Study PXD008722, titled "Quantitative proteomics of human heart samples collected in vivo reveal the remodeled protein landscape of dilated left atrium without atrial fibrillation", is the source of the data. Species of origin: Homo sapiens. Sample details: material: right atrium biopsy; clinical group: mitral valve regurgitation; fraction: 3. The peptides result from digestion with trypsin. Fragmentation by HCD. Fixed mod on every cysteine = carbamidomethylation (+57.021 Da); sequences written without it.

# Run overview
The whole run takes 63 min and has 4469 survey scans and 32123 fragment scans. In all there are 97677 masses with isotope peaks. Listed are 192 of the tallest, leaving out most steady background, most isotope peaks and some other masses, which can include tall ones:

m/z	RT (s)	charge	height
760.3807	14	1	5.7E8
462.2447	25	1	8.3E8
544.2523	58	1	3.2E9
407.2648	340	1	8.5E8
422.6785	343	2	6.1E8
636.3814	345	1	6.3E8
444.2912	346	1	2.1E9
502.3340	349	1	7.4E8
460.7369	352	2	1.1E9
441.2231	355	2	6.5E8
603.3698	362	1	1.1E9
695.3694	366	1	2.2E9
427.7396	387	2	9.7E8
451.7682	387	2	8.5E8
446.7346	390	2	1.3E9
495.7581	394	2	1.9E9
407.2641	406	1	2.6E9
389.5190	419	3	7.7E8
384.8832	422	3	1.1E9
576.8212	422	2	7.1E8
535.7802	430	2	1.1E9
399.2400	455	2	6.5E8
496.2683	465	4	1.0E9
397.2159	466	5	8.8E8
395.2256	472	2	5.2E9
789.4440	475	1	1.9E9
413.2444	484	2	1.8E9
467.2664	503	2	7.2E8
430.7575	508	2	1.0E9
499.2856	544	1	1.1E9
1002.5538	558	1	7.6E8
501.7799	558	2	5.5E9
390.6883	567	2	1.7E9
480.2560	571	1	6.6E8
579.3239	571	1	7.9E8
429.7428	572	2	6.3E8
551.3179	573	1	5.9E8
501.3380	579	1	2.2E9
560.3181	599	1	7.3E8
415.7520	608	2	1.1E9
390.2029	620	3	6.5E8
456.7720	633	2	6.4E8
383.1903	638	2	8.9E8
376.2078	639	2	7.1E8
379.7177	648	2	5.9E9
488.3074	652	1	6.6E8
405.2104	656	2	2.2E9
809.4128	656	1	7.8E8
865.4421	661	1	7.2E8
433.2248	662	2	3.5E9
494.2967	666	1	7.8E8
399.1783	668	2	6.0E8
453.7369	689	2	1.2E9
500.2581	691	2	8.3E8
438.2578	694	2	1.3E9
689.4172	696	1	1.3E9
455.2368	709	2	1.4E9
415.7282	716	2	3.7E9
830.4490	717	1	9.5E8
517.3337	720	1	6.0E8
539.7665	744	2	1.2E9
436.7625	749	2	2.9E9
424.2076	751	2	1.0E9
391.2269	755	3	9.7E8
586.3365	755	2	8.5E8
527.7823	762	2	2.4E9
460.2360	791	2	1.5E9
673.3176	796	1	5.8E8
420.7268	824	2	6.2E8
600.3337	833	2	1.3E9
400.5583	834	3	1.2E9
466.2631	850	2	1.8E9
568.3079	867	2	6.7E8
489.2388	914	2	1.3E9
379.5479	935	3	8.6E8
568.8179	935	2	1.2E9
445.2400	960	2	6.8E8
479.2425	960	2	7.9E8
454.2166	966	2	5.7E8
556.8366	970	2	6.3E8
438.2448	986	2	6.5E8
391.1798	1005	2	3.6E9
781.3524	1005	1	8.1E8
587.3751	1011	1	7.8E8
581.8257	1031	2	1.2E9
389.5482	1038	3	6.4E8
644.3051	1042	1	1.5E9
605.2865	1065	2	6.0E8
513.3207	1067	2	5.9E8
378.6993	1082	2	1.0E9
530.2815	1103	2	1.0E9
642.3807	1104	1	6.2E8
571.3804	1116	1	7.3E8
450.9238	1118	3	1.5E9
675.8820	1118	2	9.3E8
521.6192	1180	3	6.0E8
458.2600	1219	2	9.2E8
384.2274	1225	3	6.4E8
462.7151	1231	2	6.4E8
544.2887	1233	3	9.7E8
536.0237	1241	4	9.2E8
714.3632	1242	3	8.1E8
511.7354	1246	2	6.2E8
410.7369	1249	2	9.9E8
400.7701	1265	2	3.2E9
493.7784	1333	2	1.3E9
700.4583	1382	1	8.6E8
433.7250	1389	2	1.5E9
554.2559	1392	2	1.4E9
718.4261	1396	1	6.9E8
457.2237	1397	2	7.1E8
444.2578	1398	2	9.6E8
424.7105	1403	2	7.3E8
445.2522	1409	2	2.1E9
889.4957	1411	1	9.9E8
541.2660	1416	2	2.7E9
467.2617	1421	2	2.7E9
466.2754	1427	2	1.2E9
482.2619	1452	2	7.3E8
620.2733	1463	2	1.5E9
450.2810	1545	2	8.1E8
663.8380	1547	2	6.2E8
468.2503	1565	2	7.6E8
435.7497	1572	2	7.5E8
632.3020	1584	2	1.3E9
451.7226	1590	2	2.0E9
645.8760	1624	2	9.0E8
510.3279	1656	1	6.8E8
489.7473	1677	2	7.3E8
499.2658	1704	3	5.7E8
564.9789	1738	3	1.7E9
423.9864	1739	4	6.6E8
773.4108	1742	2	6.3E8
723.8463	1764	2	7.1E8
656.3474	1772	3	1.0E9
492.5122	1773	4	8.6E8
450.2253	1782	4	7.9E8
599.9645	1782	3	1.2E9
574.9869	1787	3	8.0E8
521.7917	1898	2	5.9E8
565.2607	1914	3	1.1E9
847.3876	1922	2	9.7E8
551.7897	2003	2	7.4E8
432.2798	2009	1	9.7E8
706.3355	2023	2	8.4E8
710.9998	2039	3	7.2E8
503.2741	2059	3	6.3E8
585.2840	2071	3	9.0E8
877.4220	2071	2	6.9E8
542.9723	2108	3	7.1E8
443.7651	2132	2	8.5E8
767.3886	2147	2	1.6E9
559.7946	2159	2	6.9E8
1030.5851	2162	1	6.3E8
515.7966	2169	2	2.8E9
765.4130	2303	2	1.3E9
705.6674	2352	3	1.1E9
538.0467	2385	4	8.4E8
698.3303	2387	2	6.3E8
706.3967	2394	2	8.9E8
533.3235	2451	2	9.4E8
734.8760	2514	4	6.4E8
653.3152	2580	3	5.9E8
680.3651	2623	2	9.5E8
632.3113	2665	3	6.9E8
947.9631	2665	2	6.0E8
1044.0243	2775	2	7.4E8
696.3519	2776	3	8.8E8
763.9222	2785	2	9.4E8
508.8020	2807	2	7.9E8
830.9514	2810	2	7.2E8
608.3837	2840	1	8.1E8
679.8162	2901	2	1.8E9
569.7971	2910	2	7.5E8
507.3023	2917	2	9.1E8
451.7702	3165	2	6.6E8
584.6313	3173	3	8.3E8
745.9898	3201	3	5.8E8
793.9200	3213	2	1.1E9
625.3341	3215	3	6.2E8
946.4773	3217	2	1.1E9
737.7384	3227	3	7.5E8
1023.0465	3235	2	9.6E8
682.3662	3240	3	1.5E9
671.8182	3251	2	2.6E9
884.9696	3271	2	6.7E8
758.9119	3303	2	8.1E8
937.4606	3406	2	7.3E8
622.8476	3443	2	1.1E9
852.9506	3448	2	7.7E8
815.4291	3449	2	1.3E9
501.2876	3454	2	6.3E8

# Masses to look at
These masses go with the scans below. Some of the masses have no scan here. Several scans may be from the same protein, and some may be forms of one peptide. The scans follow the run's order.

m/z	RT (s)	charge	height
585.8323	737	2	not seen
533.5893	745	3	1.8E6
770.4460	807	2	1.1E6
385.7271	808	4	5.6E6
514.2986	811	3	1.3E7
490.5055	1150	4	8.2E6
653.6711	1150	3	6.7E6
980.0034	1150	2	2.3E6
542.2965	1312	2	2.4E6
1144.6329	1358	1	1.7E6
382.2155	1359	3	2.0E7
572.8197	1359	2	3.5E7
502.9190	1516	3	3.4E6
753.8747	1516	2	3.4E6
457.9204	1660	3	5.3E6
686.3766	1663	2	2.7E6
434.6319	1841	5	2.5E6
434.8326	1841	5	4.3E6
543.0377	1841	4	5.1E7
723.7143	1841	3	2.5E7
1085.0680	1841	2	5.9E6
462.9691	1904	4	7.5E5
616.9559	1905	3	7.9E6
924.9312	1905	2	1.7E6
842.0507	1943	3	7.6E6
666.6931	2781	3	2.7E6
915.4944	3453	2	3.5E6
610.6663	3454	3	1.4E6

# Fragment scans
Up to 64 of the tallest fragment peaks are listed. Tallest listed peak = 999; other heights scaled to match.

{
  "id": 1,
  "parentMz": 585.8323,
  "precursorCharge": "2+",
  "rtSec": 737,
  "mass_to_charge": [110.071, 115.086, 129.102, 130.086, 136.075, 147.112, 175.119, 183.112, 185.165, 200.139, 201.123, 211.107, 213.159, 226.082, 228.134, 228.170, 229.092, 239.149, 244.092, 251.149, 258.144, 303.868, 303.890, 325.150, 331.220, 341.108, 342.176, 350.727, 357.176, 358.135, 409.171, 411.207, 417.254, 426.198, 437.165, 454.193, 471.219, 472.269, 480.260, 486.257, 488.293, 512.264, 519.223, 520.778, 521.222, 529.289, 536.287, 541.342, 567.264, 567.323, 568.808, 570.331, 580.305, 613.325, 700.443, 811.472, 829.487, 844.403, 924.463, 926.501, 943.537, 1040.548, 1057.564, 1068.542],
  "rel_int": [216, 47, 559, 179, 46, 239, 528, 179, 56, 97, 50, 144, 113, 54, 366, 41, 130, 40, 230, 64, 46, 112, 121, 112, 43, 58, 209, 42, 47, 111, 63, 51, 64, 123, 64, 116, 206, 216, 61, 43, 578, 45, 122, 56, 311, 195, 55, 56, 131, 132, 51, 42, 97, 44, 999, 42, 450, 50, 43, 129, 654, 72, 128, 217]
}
Labelled peaks: 175.12 [y1]; 185.17 [int IV-CO]; 200.14 [a2]; 211.11 [b2-NH3]; 213.16 [int IV]; 226.08 [int NE-H2O]; 228.13 [b2]; 229.09 [int NN]; 244.09 [int NE]; 325.15 [b3-NH3]; 342.18 [b3]; 350.73 [y6++]; 357.18 [int NEI]; 358.14 [int NNE]; 417.25 [y3]; 454.19 [b4-NH3]; 471.22 [b4]; 472.27 [y8++]; 488.29 [y4]; 520.78 [y9-NH3++]; 529.29 [y9++]; 570.33 [y5-NH3]; 700.44 [y6]; 811.47 [y7-H2O]; 829.49 [y7]; 926.50 [y8-NH3]; 943.54 [y8]; 1040.55 [y9-NH3]; 1057.56 [y9]
Match: LNNEIVANKR (confidence 99%)

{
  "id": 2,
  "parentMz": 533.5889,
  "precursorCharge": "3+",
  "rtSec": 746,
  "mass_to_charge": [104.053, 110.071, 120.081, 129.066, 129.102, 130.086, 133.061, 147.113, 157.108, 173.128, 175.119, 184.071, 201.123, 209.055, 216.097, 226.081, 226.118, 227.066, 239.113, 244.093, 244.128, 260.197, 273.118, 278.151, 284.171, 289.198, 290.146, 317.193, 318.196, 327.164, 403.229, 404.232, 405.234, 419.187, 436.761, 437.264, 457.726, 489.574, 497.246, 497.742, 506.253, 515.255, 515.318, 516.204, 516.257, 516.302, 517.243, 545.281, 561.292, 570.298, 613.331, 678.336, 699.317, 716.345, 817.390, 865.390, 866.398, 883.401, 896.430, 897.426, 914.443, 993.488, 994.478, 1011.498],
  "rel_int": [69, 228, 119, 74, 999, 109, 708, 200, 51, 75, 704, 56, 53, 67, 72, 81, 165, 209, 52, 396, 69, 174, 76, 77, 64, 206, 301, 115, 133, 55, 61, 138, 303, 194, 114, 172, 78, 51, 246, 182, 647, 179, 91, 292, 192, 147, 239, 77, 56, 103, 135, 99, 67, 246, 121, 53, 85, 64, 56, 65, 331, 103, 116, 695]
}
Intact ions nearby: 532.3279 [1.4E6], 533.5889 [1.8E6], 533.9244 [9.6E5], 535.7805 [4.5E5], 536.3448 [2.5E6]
Labelled peaks: 110.07 [imm. H]; 120.08 [imm. F]; 129.10 [y1-H2O]; 130.09 [y1-NH3]; 147.11 [y1]; 216.10 [a2]; 226.08 [b2-H2O]; 227.07 [b2-NH3]; 244.09 [b2]; 244.13 [int DK]; 273.12 [int TGN]; 284.17 [y2]; 457.73 [y8++]; 497.25 [y9-H2O++]; 497.74 [y9-NH3++]; 506.25 [y9++]; 545.28 [y4]; 561.29 [y10-H2O++]; 570.30 [y10++]; 678.34 [y12++]; 699.32 [y6-NH3]; 716.35 [y6]; 817.39 [y7]; 896.43 [y8-H2O]; 897.43 [y8-NH3]; 914.44 [y8]; 993.49 [y9-H2O]; 994.48 [y9-NH3]; 1011.50 [y9]
Match: DQTDKPPTGNFNHK (confidence 99%)

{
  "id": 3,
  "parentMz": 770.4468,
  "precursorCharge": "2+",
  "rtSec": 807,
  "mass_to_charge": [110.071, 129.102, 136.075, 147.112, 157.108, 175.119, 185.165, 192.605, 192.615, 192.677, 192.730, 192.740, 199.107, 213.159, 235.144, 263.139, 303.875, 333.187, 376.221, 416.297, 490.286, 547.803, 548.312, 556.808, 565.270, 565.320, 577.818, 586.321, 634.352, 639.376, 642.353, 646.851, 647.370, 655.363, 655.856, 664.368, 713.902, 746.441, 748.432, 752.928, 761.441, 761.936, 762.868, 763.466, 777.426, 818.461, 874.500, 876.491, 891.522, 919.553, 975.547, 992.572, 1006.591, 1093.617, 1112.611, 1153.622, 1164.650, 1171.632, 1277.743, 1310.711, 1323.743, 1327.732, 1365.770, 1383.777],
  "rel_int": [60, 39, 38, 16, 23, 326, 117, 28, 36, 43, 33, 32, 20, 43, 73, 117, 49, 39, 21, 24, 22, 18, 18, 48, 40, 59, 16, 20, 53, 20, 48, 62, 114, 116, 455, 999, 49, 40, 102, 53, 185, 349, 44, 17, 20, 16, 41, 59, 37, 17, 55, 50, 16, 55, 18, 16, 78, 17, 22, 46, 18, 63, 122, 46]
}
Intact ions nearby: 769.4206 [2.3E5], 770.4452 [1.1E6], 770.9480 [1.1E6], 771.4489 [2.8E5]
Labelled peaks: 110.07 [imm. H]; 157.11 [y1-H2O]; 175.12 [y1]; 185.17 [a2]; 199.11 [int PT]; 213.16 [b2]; 490.29 [int PVHR]; 548.31 [b5]; 556.81 [y9-NH3++]; 565.27 [int PTHTQ]; 565.32 [y9++]; 647.37 [y5-NH3]; 655.36 [y11-H2O++]; 655.86 [y11-NH3++]; 664.37 [y11++]; 713.90 [y12++]; 746.44 [y6-NH3]; 761.44 [precursor-H2O++]; 761.94 [precursor-NH3++]; 763.47 [y6]; 777.43 [b7]; 874.50 [y7-NH3]; 876.49 [b8]; 891.52 [y7]; 975.55 [y8-NH3]; 992.57 [y8]; 1112.61 [y9-NH3]; 1310.71 [y11-NH3]; 1327.73 [y11]; 1365.77 [b12]
Match: LVPTHTQVPVHRR (confidence 99%)

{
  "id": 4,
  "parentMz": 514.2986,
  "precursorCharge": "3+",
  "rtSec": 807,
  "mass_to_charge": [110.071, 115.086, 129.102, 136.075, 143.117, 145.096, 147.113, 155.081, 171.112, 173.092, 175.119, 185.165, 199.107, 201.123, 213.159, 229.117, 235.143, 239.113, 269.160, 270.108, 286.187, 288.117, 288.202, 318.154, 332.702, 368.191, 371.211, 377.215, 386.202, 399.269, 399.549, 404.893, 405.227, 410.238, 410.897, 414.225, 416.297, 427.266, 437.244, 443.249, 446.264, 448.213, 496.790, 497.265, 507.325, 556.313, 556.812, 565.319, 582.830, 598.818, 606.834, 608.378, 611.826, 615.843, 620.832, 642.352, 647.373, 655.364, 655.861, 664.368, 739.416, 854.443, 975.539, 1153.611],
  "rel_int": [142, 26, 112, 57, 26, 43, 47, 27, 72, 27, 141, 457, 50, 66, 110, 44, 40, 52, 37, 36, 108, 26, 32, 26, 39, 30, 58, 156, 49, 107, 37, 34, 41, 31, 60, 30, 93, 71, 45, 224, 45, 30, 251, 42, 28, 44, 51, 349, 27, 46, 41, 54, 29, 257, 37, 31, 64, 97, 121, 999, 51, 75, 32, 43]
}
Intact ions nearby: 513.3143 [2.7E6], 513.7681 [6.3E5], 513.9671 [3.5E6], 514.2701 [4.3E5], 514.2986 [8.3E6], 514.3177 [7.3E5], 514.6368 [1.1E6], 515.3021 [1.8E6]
Labelled peaks: 110.07 [imm. H]; 171.11 [int PT-CO]; 175.12 [y1]; 185.17 [a2]; 199.11 [int PT]; 213.16 [b2]; 239.11 [int TH]; 332.70 [y5++]; 410.90 [y10+++]; 443.25 [y11+++]; 446.26 [y7++]; 496.79 [y8++]; 556.31 [y9-H2O++]; 556.81 [y9-H2O++ iso1]; 565.32 [y9++]; 606.83 [y10-H2O++]; 615.84 [y10++]; 647.37 [y5-NH3]; 655.36 [y11-H2O++]; 655.86 [y11-NH3++]; 664.37 [y11++]; 975.54 [y8-NH3]
Match: LVPTHTQVPVHRR at M+1 (confidence 99%)

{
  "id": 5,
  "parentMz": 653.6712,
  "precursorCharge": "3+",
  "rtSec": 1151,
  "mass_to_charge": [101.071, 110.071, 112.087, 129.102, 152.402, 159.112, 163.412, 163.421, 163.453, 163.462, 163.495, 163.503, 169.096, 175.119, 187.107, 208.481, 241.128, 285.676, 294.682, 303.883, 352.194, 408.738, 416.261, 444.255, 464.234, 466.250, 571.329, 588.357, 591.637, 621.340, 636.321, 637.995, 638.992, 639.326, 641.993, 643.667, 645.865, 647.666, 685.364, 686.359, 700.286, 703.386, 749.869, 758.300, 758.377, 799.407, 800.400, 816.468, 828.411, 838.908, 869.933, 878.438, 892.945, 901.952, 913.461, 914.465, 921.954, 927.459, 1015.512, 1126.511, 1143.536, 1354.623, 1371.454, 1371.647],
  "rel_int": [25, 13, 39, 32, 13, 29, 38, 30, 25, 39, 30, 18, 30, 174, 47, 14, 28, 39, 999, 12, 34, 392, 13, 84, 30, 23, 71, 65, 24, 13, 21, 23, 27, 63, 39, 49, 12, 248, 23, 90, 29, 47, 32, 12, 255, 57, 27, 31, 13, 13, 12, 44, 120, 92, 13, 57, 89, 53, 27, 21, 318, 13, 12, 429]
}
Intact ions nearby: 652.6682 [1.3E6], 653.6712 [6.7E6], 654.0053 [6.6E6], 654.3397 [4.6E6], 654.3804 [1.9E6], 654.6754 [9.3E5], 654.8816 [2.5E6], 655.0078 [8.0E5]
Labelled peaks: 101.07 [imm. Q]; 112.09 [imm. R-NH3]; 159.11 [a2]; 169.10 [b2-H2O]; 175.12 [y1]; 187.11 [b2]; 285.68 [y5-H2O++]; 294.68 [y5++]; 352.19 [y6++]; 408.74 [y7++]; 416.26 [a4]; 444.26 [b4]; 464.23 [b9++]; 466.25 [y8++]; 571.33 [y5-NH3]; 588.36 [y5]; 591.64 [y16+++]; 647.67 [precursor-H2O+++]; 685.36 [b7]; 686.36 [y6-NH3]; 703.39 [y6]; 749.87 [y14-NH3++]; 758.38 [y14++]; 799.41 [b8]; 816.47 [y7]; 878.44 [y16-NH3++]; 892.95 [b17++]; 914.47 [y8-NH3]; 921.95 [y17-NH3++]; 927.46 [b9]; 1015.51 [y9-NH3]; 1126.51 [b11-NH3]; 1143.54 [b11]; 1354.62 [b13-NH3]; 1371.65 [b13]
Match: VSTRPSGNQTDLDGSLRR (confidence 99%)

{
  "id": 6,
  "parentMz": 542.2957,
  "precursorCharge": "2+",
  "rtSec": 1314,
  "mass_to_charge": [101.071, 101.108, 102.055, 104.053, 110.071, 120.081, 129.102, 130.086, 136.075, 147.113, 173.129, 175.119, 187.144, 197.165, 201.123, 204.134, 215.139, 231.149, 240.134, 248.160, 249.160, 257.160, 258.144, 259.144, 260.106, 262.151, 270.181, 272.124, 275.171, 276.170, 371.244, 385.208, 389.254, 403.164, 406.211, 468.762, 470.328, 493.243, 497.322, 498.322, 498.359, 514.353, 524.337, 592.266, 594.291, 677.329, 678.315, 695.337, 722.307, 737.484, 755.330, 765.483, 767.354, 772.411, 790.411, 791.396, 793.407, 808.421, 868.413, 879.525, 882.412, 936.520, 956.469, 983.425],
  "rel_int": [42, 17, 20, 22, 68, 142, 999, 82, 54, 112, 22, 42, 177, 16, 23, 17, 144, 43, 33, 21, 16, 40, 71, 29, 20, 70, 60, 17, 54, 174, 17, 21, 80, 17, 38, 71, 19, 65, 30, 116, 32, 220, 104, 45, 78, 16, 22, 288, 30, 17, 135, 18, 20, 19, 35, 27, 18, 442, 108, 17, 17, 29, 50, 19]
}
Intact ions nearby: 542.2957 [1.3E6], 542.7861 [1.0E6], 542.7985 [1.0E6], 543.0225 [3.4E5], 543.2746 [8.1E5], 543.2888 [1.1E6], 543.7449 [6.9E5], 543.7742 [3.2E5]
Labelled peaks: 101.07 [imm. Q]; 101.11 [imm. K]; 104.05 [imm. M]; 120.08 [imm. F]; 129.10 [y1-H2O]; 130.09 [y1-NH3]; 147.11 [y1]; 257.16 [y2-H2O]; 258.14 [y2-NH3]; 259.14 [b2-NH3]; 275.17 [y2]; 276.17 [b2]; 371.24 [b3-H2O]; 389.25 [b3]; 406.21 [y3]; 468.76 [y8++]; 493.24 [y4]; 594.29 [y5]; 677.33 [y6-H2O]; 678.32 [y6-NH3]; 695.34 [y6]; 790.41 [y7-H2O]; 808.42 [y7]; 936.52 [y8]
Match: FKITTSMQK (confidence 99%)

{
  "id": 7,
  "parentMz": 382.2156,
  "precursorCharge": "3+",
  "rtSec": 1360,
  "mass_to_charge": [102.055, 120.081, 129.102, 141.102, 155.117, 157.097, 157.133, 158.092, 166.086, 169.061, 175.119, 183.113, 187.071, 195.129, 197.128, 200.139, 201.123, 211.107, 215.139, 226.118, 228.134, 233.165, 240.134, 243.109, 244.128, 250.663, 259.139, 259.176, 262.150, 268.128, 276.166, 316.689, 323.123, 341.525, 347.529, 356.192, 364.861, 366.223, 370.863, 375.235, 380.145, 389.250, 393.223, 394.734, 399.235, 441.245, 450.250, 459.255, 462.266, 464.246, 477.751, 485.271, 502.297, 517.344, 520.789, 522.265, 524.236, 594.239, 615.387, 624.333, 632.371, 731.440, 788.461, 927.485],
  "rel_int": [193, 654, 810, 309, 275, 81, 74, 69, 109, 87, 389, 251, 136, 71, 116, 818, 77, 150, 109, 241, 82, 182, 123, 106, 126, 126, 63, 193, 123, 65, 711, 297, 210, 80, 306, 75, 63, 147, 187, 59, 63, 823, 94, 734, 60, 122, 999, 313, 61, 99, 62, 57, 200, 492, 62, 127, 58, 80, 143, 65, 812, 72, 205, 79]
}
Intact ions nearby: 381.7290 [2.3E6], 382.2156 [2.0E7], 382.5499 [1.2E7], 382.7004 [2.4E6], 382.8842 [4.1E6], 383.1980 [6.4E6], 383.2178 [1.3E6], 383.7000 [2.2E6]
Labelled peaks: 102.06 [imm. E]; 129.10 [int GV-CO]; 157.10 [int GV]; 158.09 [y1-NH3]; 169.06 [int EG-H2O]; 175.12 [y1]; 187.07 [int EG]; 195.13 [y3++]; 197.13 [int LT-H2O]; 200.14 [a2]; 211.11 [b2-NH3]; 215.14 [int LT]; 228.13 [b2]; 244.13 [int DK]; 250.66 [y4-NH3++]; 259.14 [y2-NH3]; 259.18 [y4++]; 276.17 [y2]; 316.69 [y5++]; 366.22 [y6++]; 389.25 [y3]; 394.73 [y7++]; 450.25 [y8-H2O++]; 459.26 [y8++]; 517.34 [y4]; 632.37 [y5]; 731.44 [y6]; 788.46 [y7]
Match: NIEGVDKLTR (confidence 99%)

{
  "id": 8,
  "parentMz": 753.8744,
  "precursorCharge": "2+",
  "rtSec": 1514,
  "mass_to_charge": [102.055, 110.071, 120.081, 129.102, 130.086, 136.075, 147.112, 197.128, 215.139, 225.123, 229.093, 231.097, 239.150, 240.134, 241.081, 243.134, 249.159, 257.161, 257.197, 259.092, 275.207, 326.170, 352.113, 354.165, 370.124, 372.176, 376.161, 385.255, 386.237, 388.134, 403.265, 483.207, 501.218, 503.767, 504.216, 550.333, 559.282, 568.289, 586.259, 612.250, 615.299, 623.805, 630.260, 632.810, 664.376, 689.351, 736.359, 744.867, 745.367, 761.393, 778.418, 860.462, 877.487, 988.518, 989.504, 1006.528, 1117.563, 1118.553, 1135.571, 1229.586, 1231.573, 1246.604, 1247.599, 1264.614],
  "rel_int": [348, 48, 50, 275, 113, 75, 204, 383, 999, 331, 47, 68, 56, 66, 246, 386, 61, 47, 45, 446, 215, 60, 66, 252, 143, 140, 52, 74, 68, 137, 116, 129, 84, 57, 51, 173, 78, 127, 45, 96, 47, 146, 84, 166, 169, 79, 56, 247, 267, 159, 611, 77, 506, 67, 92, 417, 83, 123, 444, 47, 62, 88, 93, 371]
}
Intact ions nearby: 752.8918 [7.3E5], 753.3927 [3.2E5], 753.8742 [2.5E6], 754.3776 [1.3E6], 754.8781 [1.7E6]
Labelled peaks: 102.06 [a1]; 120.08 [imm. F]; 129.10 [y1-H2O]; 130.09 [y1-NH3]; 147.11 [y1]; 215.14 [a2]; 225.12 [b2-H2O]; 229.09 [int NN]; 231.10 [int EE-CO]; 241.08 [int EE-H2O]; 243.13 [b2]; 257.16 [int QK]; 257.20 [y2-H2O]; 259.09 [int EE]; 275.21 [y2]; 354.17 [b3-H2O]; 370.12 [int EEE-H2O]; 372.18 [b3]; 376.16 [int NNF]; 385.26 [y3-H2O]; 386.24 [y3-NH3]; 388.13 [int EEE]; 403.27 [y3]; 483.21 [b4-H2O]; 501.22 [b4]; 503.77 [y8++]; 504.22 [int NNFQ]; 550.33 [y4]; 559.28 [y9-H2O++]; 568.29 [y9++]; 612.25 [b5-H2O]; 623.81 [y10-H2O++]; 630.26 [b5]; 632.81 [y10++]; 664.38 [y5]; 689.35 [y11++]; 744.87 [precursor-H2O++]; 745.37 [precursor-NH3++]; 761.39 [y6-NH3]; 778.42 [y6]; 860.46 [y7-NH3]; 877.49 [y7]; 988.52 [y8-H2O]; 989.50 [y8-NH3]; 1006.53 [y8]; 1117.56 [y9-H2O]; 1118.55 [y9-NH3]; 1135.57 [y9]; 1246.60 [y10-H2O]; 1247.60 [y10-H2O iso1]; 1264.61 [y10]
Match: ELEEEVNNFQKK (confidence 99%)

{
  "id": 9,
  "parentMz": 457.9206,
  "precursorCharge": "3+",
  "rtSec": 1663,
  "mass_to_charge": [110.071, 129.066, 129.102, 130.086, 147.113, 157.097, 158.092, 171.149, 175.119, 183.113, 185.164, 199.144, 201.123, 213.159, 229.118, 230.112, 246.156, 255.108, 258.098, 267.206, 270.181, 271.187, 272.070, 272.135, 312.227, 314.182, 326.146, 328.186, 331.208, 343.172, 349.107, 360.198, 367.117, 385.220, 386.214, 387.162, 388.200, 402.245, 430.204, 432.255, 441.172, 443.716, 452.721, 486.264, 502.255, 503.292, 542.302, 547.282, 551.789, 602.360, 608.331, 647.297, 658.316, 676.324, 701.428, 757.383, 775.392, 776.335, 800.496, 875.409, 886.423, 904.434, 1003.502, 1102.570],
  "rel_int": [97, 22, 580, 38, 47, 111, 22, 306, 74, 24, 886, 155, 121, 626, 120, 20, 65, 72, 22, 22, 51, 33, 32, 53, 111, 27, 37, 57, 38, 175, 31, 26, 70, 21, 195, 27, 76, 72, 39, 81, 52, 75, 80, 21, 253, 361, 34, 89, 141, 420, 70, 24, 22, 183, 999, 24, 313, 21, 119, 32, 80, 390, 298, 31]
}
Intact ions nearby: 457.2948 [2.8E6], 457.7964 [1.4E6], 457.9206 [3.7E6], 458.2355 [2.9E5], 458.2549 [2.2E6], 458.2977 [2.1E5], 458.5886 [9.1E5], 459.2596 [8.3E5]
Labelled peaks: 129.10 [a2]; 130.09 [y1-NH3]; 147.11 [y1]; 157.10 [b2]; 270.18 [b3]; 312.23 [int VIV]; 328.19 [int VVE]; 388.20 [y6++]; 432.26 [y3]; 443.72 [y7-H2O++]; 452.72 [y7++]; 502.26 [y8++]; 547.28 [y4]; 551.79 [y9++]; 608.33 [y10++]; 658.32 [y5-H2O]; 676.32 [y5]; 757.38 [y6-H2O]; 775.39 [y6]; 886.42 [y7-H2O]; 904.43 [y7]; 1003.50 [y8]; 1102.57 [y9]
Match: GVIVVEVEDREK (confidence 99%)

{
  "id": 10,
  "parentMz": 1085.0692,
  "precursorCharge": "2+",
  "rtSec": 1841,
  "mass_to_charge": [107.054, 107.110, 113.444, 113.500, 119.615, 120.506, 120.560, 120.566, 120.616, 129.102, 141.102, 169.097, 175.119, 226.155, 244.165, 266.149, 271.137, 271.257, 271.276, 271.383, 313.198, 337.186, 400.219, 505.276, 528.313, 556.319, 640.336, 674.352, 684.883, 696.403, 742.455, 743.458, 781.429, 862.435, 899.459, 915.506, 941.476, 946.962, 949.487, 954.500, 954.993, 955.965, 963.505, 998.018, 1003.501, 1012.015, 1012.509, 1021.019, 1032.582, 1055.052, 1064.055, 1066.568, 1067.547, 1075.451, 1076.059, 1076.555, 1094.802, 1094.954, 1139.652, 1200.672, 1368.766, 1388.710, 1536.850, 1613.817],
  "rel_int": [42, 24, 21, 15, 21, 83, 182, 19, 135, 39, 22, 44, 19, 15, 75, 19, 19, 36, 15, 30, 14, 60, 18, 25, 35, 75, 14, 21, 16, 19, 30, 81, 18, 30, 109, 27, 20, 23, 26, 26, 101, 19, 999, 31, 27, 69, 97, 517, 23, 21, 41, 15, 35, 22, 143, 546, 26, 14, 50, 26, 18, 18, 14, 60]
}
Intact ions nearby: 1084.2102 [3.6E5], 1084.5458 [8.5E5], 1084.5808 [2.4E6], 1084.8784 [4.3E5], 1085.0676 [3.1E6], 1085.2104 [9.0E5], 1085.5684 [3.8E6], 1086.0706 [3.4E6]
Labelled peaks: 129.10 [y1-H2O]; 313.20 [int VGR]; 400.22 [b4]; 556.32 [b5]; 781.43 [b7]; 862.44 [b15++]; 946.96 [b16-NH3++]; 949.49 [y7]; 954.50 [y16-H2O++]; 954.99 [y16-NH3++]; 963.51 [y16++]; 1003.50 [b17-NH3++]; 1012.02 [b17++]; 1012.51 [y17-NH3++]; 1021.02 [y17++]; 1076.06 [precursor-H2O++]; 1076.56 [precursor-NH3++]; 1388.71 [y11]; 1613.82 [y13]
Match: KDVGRPQPGRENFQNWLK (confidence 90%)

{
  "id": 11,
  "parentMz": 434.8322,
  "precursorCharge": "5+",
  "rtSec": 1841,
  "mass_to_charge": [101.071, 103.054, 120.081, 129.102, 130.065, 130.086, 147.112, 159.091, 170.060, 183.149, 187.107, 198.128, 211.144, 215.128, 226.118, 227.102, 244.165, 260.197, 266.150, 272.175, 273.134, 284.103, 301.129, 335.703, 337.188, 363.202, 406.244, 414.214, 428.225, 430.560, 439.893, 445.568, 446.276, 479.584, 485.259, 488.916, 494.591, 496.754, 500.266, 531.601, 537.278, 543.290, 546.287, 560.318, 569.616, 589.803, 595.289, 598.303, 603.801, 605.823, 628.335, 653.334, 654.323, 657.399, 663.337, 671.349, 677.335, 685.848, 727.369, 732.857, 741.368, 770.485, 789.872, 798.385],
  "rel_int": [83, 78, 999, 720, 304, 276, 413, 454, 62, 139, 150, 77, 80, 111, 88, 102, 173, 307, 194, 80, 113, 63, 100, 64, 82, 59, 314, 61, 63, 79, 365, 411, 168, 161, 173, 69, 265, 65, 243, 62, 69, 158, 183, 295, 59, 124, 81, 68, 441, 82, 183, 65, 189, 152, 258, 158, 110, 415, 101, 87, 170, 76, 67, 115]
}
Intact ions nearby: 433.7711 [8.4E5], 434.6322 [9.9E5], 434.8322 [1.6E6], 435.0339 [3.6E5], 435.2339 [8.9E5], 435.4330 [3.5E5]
Labelled peaks: 101.07 [imm. Q]; 120.08 [imm. F]; 129.10 [y1-H2O]; 130.09 [y1-NH3]; 147.11 [y1]; 159.09 [imm. W]; 215.13 [y3-NH3++]; 226.12 [b2-H2O]; 227.10 [b2-NH3]; 260.20 [y2]; 273.13 [int NW-CO]; 301.13 [int NW]; 414.21 [int NWL]; 428.23 [int DVGR]; 445.57 [b12+++]; 446.28 [y3]; 494.59 [b13+++]; 537.28 [b14+++]; 543.29 [y4-NH3]; 560.32 [y4]; 671.35 [y5-NH3]; 685.85 [y11-H2O++]
Match: KDVGRPQPGRENFQNWLK at M+1 (confidence 90%)

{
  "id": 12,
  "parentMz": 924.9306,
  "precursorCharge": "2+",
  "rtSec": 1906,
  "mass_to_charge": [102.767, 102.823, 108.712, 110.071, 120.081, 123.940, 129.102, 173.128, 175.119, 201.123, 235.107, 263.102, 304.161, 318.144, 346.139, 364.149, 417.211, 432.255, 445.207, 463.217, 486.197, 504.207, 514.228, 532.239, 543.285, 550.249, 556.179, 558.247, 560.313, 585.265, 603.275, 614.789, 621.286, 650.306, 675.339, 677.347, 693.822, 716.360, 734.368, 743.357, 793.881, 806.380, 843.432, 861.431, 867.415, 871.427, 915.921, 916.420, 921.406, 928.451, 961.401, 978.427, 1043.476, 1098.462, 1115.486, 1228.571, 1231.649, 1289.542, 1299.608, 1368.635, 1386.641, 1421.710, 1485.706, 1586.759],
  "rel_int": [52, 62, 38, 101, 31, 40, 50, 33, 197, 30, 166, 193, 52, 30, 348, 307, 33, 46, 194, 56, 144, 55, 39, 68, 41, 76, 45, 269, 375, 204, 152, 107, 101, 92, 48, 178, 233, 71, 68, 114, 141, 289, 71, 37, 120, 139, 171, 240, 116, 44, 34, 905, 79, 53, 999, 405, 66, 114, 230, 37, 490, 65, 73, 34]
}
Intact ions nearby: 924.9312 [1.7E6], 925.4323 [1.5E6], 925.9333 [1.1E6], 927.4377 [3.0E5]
Labelled peaks: 110.07 [imm. H]; 120.08 [imm. F]; 173.13 [int TV-CO]; 175.12 [y1]; 201.12 [int TV]; 235.11 [a2]; 263.10 [b2]; 304.16 [y2]; 346.14 [b3-H2O]; 364.15 [b3]; 432.26 [y3]; 445.21 [b4-H2O]; 463.22 [b4]; 532.24 [b5-H2O]; 543.29 [y4-NH3]; 550.25 [b5]; 558.25 [y9++]; 560.31 [y4]; 603.28 [b6-H2O]; 614.79 [y10++]; 621.29 [b6]; 650.31 [y11++]; 675.34 [y5]; 693.82 [y12++]; 716.36 [b7-H2O]; 734.37 [b7]; 743.36 [y13++]; 793.88 [y14++]; 806.38 [y6]; 843.43 [a8]; 867.42 [y15++]; 871.43 [b8]; 915.92 [precursor-H2O++]; 916.42 [precursor-NH3++]; 921.41 [y7]; 928.45 [b9]; 961.40 [y8-NH3]; 978.43 [y8]; 1043.48 [b10]; 1098.46 [y9-NH3]; 1115.49 [y9]; 1228.57 [y10]; 1289.54 [b12]; 1299.61 [y11]; 1368.64 [y12-H2O]; 1386.64 [y12]; 1485.71 [y13]; 1586.76 [y14]
Match: DFTVSALHGDMDQKER (confidence 99%)

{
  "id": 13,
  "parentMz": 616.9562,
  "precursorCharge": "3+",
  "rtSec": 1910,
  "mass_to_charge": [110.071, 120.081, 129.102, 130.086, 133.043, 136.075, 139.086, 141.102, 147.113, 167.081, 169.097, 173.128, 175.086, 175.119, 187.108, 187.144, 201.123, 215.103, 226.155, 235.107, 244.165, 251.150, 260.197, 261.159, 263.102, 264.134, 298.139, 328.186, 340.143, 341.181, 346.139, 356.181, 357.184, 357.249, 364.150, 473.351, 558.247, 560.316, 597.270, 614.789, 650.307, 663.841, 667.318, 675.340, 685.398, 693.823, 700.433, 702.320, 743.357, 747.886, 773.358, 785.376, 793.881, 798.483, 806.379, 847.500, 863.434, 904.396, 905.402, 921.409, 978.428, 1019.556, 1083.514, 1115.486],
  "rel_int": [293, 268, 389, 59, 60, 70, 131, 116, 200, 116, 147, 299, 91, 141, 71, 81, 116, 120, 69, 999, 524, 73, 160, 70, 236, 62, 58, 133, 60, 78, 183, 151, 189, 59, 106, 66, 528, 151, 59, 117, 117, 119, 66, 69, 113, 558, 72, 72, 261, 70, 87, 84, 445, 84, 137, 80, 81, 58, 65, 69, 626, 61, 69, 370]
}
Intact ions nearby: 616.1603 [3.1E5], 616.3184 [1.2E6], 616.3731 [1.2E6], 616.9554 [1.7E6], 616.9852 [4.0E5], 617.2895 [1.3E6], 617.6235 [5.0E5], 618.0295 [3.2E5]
Same neutral mass as scan 12, at another charge and at about the same time. Recurring here: scan 12's y8, y9, y9++, y10++, y11++, y12++, y13++ and y14++.
Labelled peaks: 110.07 [imm. H]; 120.08 [imm. F]; 169.10 [int VS-H2O]; 173.13 [int TV-CO]; 175.12 [y1]; 187.11 [int VS]; 201.12 [int TV]; 235.11 [a2]; 251.15 [int LH]; 263.10 [b2]; 346.14 [b3-H2O]; 364.15 [b3]; 558.25 [y9++]; 560.32 [y4]; 614.79 [y10++]; 650.31 [y11++]; 675.34 [y5]; 693.82 [y12++]; 743.36 [y13++]; 773.36 [b14++]; 793.88 [y14++]; 806.38 [y6]; 921.41 [y7]; 978.43 [y8]; 1115.49 [y9]
Match: DFTVSALHGDMDQKER (confidence 99%)

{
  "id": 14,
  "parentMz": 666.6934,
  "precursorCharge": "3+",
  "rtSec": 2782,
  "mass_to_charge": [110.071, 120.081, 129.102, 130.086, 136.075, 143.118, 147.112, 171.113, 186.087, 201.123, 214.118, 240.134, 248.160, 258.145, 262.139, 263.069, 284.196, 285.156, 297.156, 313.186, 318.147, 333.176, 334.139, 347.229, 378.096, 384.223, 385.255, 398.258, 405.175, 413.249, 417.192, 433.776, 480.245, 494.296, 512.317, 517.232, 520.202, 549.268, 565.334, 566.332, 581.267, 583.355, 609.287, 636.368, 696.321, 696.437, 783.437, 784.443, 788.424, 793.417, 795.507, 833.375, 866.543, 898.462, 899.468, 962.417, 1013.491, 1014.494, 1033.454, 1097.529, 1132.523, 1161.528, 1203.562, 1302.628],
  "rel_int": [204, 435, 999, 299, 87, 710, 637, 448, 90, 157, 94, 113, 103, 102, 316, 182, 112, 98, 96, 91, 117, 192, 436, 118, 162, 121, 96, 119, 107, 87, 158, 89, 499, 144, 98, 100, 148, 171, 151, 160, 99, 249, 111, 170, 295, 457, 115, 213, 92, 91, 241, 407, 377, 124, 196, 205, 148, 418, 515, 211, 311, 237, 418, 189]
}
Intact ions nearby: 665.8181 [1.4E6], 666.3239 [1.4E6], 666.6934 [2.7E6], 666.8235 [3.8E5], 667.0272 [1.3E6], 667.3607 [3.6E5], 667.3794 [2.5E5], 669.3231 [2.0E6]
Labelled peaks: 110.07 [imm. H]; 120.08 [imm. F]; 129.10 [y1-H2O]; 130.09 [y1-NH3]; 143.12 [int VA-CO]; 147.11 [y1]; 171.11 [int VA]; 186.09 [int AN]; 214.12 [int NV]; 258.15 [y2-H2O]; 284.20 [int VAL]; 285.16 [int ANV]; 297.16 [b3-NH3]; 313.19 [int NVV]; 334.14 [int GEF]; 384.22 [int ANVV]; 385.26 [a4]; 398.26 [b8++]; 413.25 [b4]; 417.19 [y7++]; 433.78 [b9++]; 512.32 [b5]; 517.23 [y9++]; 566.33 [b6-NH3]; 583.36 [b6]; 609.29 [y5]; 696.32 [y6]; 696.44 [b7]; 788.42 [b16++]; 793.42 [y15++]; 795.51 [b8]; 833.38 [y7]; 866.54 [b9]; 962.42 [y8]; 1033.45 [y9]; 1132.52 [y10]; 1203.56 [y11]; 1302.63 [y12]
Match: KANVVALVAVAEHSGEFEK (confidence 98%)

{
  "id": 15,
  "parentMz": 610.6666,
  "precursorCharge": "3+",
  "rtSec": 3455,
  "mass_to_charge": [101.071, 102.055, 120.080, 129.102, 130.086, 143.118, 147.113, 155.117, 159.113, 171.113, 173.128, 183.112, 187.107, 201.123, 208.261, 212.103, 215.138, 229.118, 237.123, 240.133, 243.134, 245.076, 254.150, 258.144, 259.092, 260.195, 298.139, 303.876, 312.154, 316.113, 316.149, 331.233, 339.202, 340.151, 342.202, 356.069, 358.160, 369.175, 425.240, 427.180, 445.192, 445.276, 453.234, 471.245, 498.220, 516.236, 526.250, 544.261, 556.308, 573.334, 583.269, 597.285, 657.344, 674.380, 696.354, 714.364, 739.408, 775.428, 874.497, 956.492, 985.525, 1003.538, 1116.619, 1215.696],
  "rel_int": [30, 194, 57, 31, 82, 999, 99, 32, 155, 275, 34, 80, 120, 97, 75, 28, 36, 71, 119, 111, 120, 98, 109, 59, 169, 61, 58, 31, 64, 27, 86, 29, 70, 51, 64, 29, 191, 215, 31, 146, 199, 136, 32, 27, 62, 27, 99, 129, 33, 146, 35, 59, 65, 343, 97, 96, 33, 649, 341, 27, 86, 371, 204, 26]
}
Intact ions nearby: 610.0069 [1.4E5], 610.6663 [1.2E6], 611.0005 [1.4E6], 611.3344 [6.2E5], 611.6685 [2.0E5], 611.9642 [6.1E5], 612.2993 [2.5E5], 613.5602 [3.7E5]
Labelled peaks: 101.07 [imm. Q]; 102.06 [imm. E]; 129.10 [y1-H2O]; 130.09 [y1-NH3]; 143.12 [a2]; 147.11 [y1]; 159.11 [int SV-CO]; 171.11 [b2]; 173.13 [int IS-CO]; 183.11 [int IS-H2O]; 187.11 [int SV]; 201.12 [int IS]; 215.14 [int IE-CO]; 229.12 [int VE]; 240.13 [b3-H2O]; 243.13 [int IE]; 258.14 [b3]; 259.09 [int EE]; 260.20 [y2]; 298.14 [int SVE-H2O]; 316.15 [int SVE]; 331.23 [y3]; 339.20 [b4-H2O]; 340.15 [int VEE-H2O]; 342.20 [int EVI]; 358.16 [int VEE]; 445.19 [int SVEE]; 445.28 [y4]; 471.25 [int EEVI]; 556.31 [y5-NH3]; 573.33 [y5]; 597.29 [b6-H2O]; 674.38 [y6]; 696.35 [b7-H2O]; 714.36 [b7]; 775.43 [y7]; 874.50 [y8]; 956.49 [b9]; 985.53 [y9-H2O]; 1003.54 [y9]; 1116.62 [y10]; 1215.70 [y11]
Match: GISVEEVIEVTTQNALK (confidence 99%)

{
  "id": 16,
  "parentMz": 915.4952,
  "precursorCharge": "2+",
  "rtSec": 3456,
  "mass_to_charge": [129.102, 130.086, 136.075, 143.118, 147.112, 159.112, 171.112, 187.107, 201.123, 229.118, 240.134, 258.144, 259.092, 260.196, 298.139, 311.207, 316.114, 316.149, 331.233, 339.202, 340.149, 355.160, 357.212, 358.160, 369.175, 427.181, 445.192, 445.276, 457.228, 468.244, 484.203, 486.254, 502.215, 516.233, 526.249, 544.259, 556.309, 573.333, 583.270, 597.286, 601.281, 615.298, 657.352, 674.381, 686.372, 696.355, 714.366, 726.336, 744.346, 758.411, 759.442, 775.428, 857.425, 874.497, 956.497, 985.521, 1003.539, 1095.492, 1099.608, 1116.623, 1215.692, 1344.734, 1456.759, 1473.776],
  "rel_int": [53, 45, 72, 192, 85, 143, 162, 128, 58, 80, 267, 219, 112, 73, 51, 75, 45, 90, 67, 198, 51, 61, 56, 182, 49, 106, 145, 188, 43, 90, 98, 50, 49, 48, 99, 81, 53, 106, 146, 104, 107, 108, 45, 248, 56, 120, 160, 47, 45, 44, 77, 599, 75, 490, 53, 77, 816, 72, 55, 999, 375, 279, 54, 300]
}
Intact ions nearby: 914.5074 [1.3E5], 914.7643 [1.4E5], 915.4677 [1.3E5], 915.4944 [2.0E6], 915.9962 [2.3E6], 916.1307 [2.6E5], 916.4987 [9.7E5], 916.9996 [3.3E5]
The same neutral mass as scan 15, in a different charge state and at about the same time. Shared peaks include that scan's y4, y5, y6, y7, y8, y9, y10 and y11.
Labelled peaks: 129.10 [y1-H2O]; 130.09 [y1-NH3]; 143.12 [a2]; 147.11 [y1]; 159.11 [int SV-CO]; 171.11 [b2]; 187.11 [int SV]; 201.12 [int IS]; 229.12 [int VE]; 240.13 [b3-H2O]; 258.14 [b3]; 259.09 [int EE]; 260.20 [y2]; 298.14 [int SVE-H2O]; 316.15 [int SVE]; 331.23 [y3]; 339.20 [b4-H2O]; 340.15 [int VEE-H2O]; 357.21 [b4]; 358.16 [int VEE]; 445.19 [int SVEE]; 445.28 [y4]; 457.23 [int VEEV]; 468.24 [b5-H2O]; 486.25 [b5]; 556.31 [y5-NH3]; 573.33 [y5]; 597.29 [b6-H2O]; 615.30 [b6]; 657.35 [y6-NH3]; 674.38 [y6]; 686.37 [a7]; 696.36 [b7-H2O]; 714.37 [b7]; 775.43 [y7]; 874.50 [y8]; 956.50 [b9]; 985.52 [y9-H2O]; 1003.54 [y9]; 1116.62 [y10]; 1215.69 [y11]; 1344.73 [y12]; 1456.76 [y13-NH3]; 1473.78 [y13]
Match: GISVEEVIEVTTQNALK (confidence 99%)

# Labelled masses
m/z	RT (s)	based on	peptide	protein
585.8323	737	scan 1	LNNEIVANKR	LMOD3
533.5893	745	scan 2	DQTDKPPTGNFNHK	LMOD3
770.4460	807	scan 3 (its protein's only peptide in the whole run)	LVPTHTQVPVHRR	SNX18 (rests on one peptide)
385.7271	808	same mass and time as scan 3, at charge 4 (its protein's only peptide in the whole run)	LVPTHTQVPVHRR	SNX18 (rests on one peptide)
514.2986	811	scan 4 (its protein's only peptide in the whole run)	LVPTHTQVPVHRR at M+1	SNX18 (rests on one peptide)
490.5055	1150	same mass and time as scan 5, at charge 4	VSTRPSGNQTDLDGSLRR	LMOD3
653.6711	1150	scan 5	VSTRPSGNQTDLDGSLRR	LMOD3
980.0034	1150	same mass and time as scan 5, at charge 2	VSTRPSGNQTDLDGSLRR	LMOD3
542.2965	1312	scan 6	FKITTSMQK	CUL2
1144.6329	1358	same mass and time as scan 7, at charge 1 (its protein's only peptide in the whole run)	NIEGVDKLTR	PPP1R7 (rests on one peptide)
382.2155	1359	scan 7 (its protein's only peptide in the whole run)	NIEGVDKLTR	PPP1R7 (rests on one peptide)
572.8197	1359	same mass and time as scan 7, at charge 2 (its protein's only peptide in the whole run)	NIEGVDKLTR	PPP1R7 (rests on one peptide)
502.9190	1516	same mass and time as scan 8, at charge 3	ELEEEVNNFQKK	SEPTIN11
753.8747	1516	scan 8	ELEEEVNNFQKK	SEPTIN11
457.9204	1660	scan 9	GVIVVEVEDREK	TACO1
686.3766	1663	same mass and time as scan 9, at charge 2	GVIVVEVEDREK	TACO1
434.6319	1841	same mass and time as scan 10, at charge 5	KDVGRPQPGRENFQNWLK	TAGLN2
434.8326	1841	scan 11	KDVGRPQPGRENFQNWLK at M+1	TAGLN2
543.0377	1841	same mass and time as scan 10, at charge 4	KDVGRPQPGRENFQNWLK	TAGLN2
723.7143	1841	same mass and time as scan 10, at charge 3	KDVGRPQPGRENFQNWLK	TAGLN2
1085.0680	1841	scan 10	KDVGRPQPGRENFQNWLK	TAGLN2
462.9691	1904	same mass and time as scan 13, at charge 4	DFTVSALHGDMDQKER	EIF4A2
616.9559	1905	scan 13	DFTVSALHGDMDQKER	EIF4A2
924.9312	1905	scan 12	DFTVSALHGDMDQKER	EIF4A2
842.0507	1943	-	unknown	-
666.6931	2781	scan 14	KANVVALVAVAEHSGEFEK	TATDN3
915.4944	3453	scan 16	GISVEEVIEVTTQNALK	TATDN3
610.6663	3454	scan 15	GISVEEVIEVTTQNALK	TATDN3

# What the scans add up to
- Scans 1, 2 and 5: 3 peptides of Leiomodin-3 (LMOD3, Q0VAK6). These scans cover residues 56-69, 123-132 and 230-247 of its 560 residues.
- Scans 14, 15 and 16: 2 peptides of Deoxyribonuclease TATDN3 (TATDN3, Q17R31). These scans cover residues 33-51 and 247-263 of its 274 residues.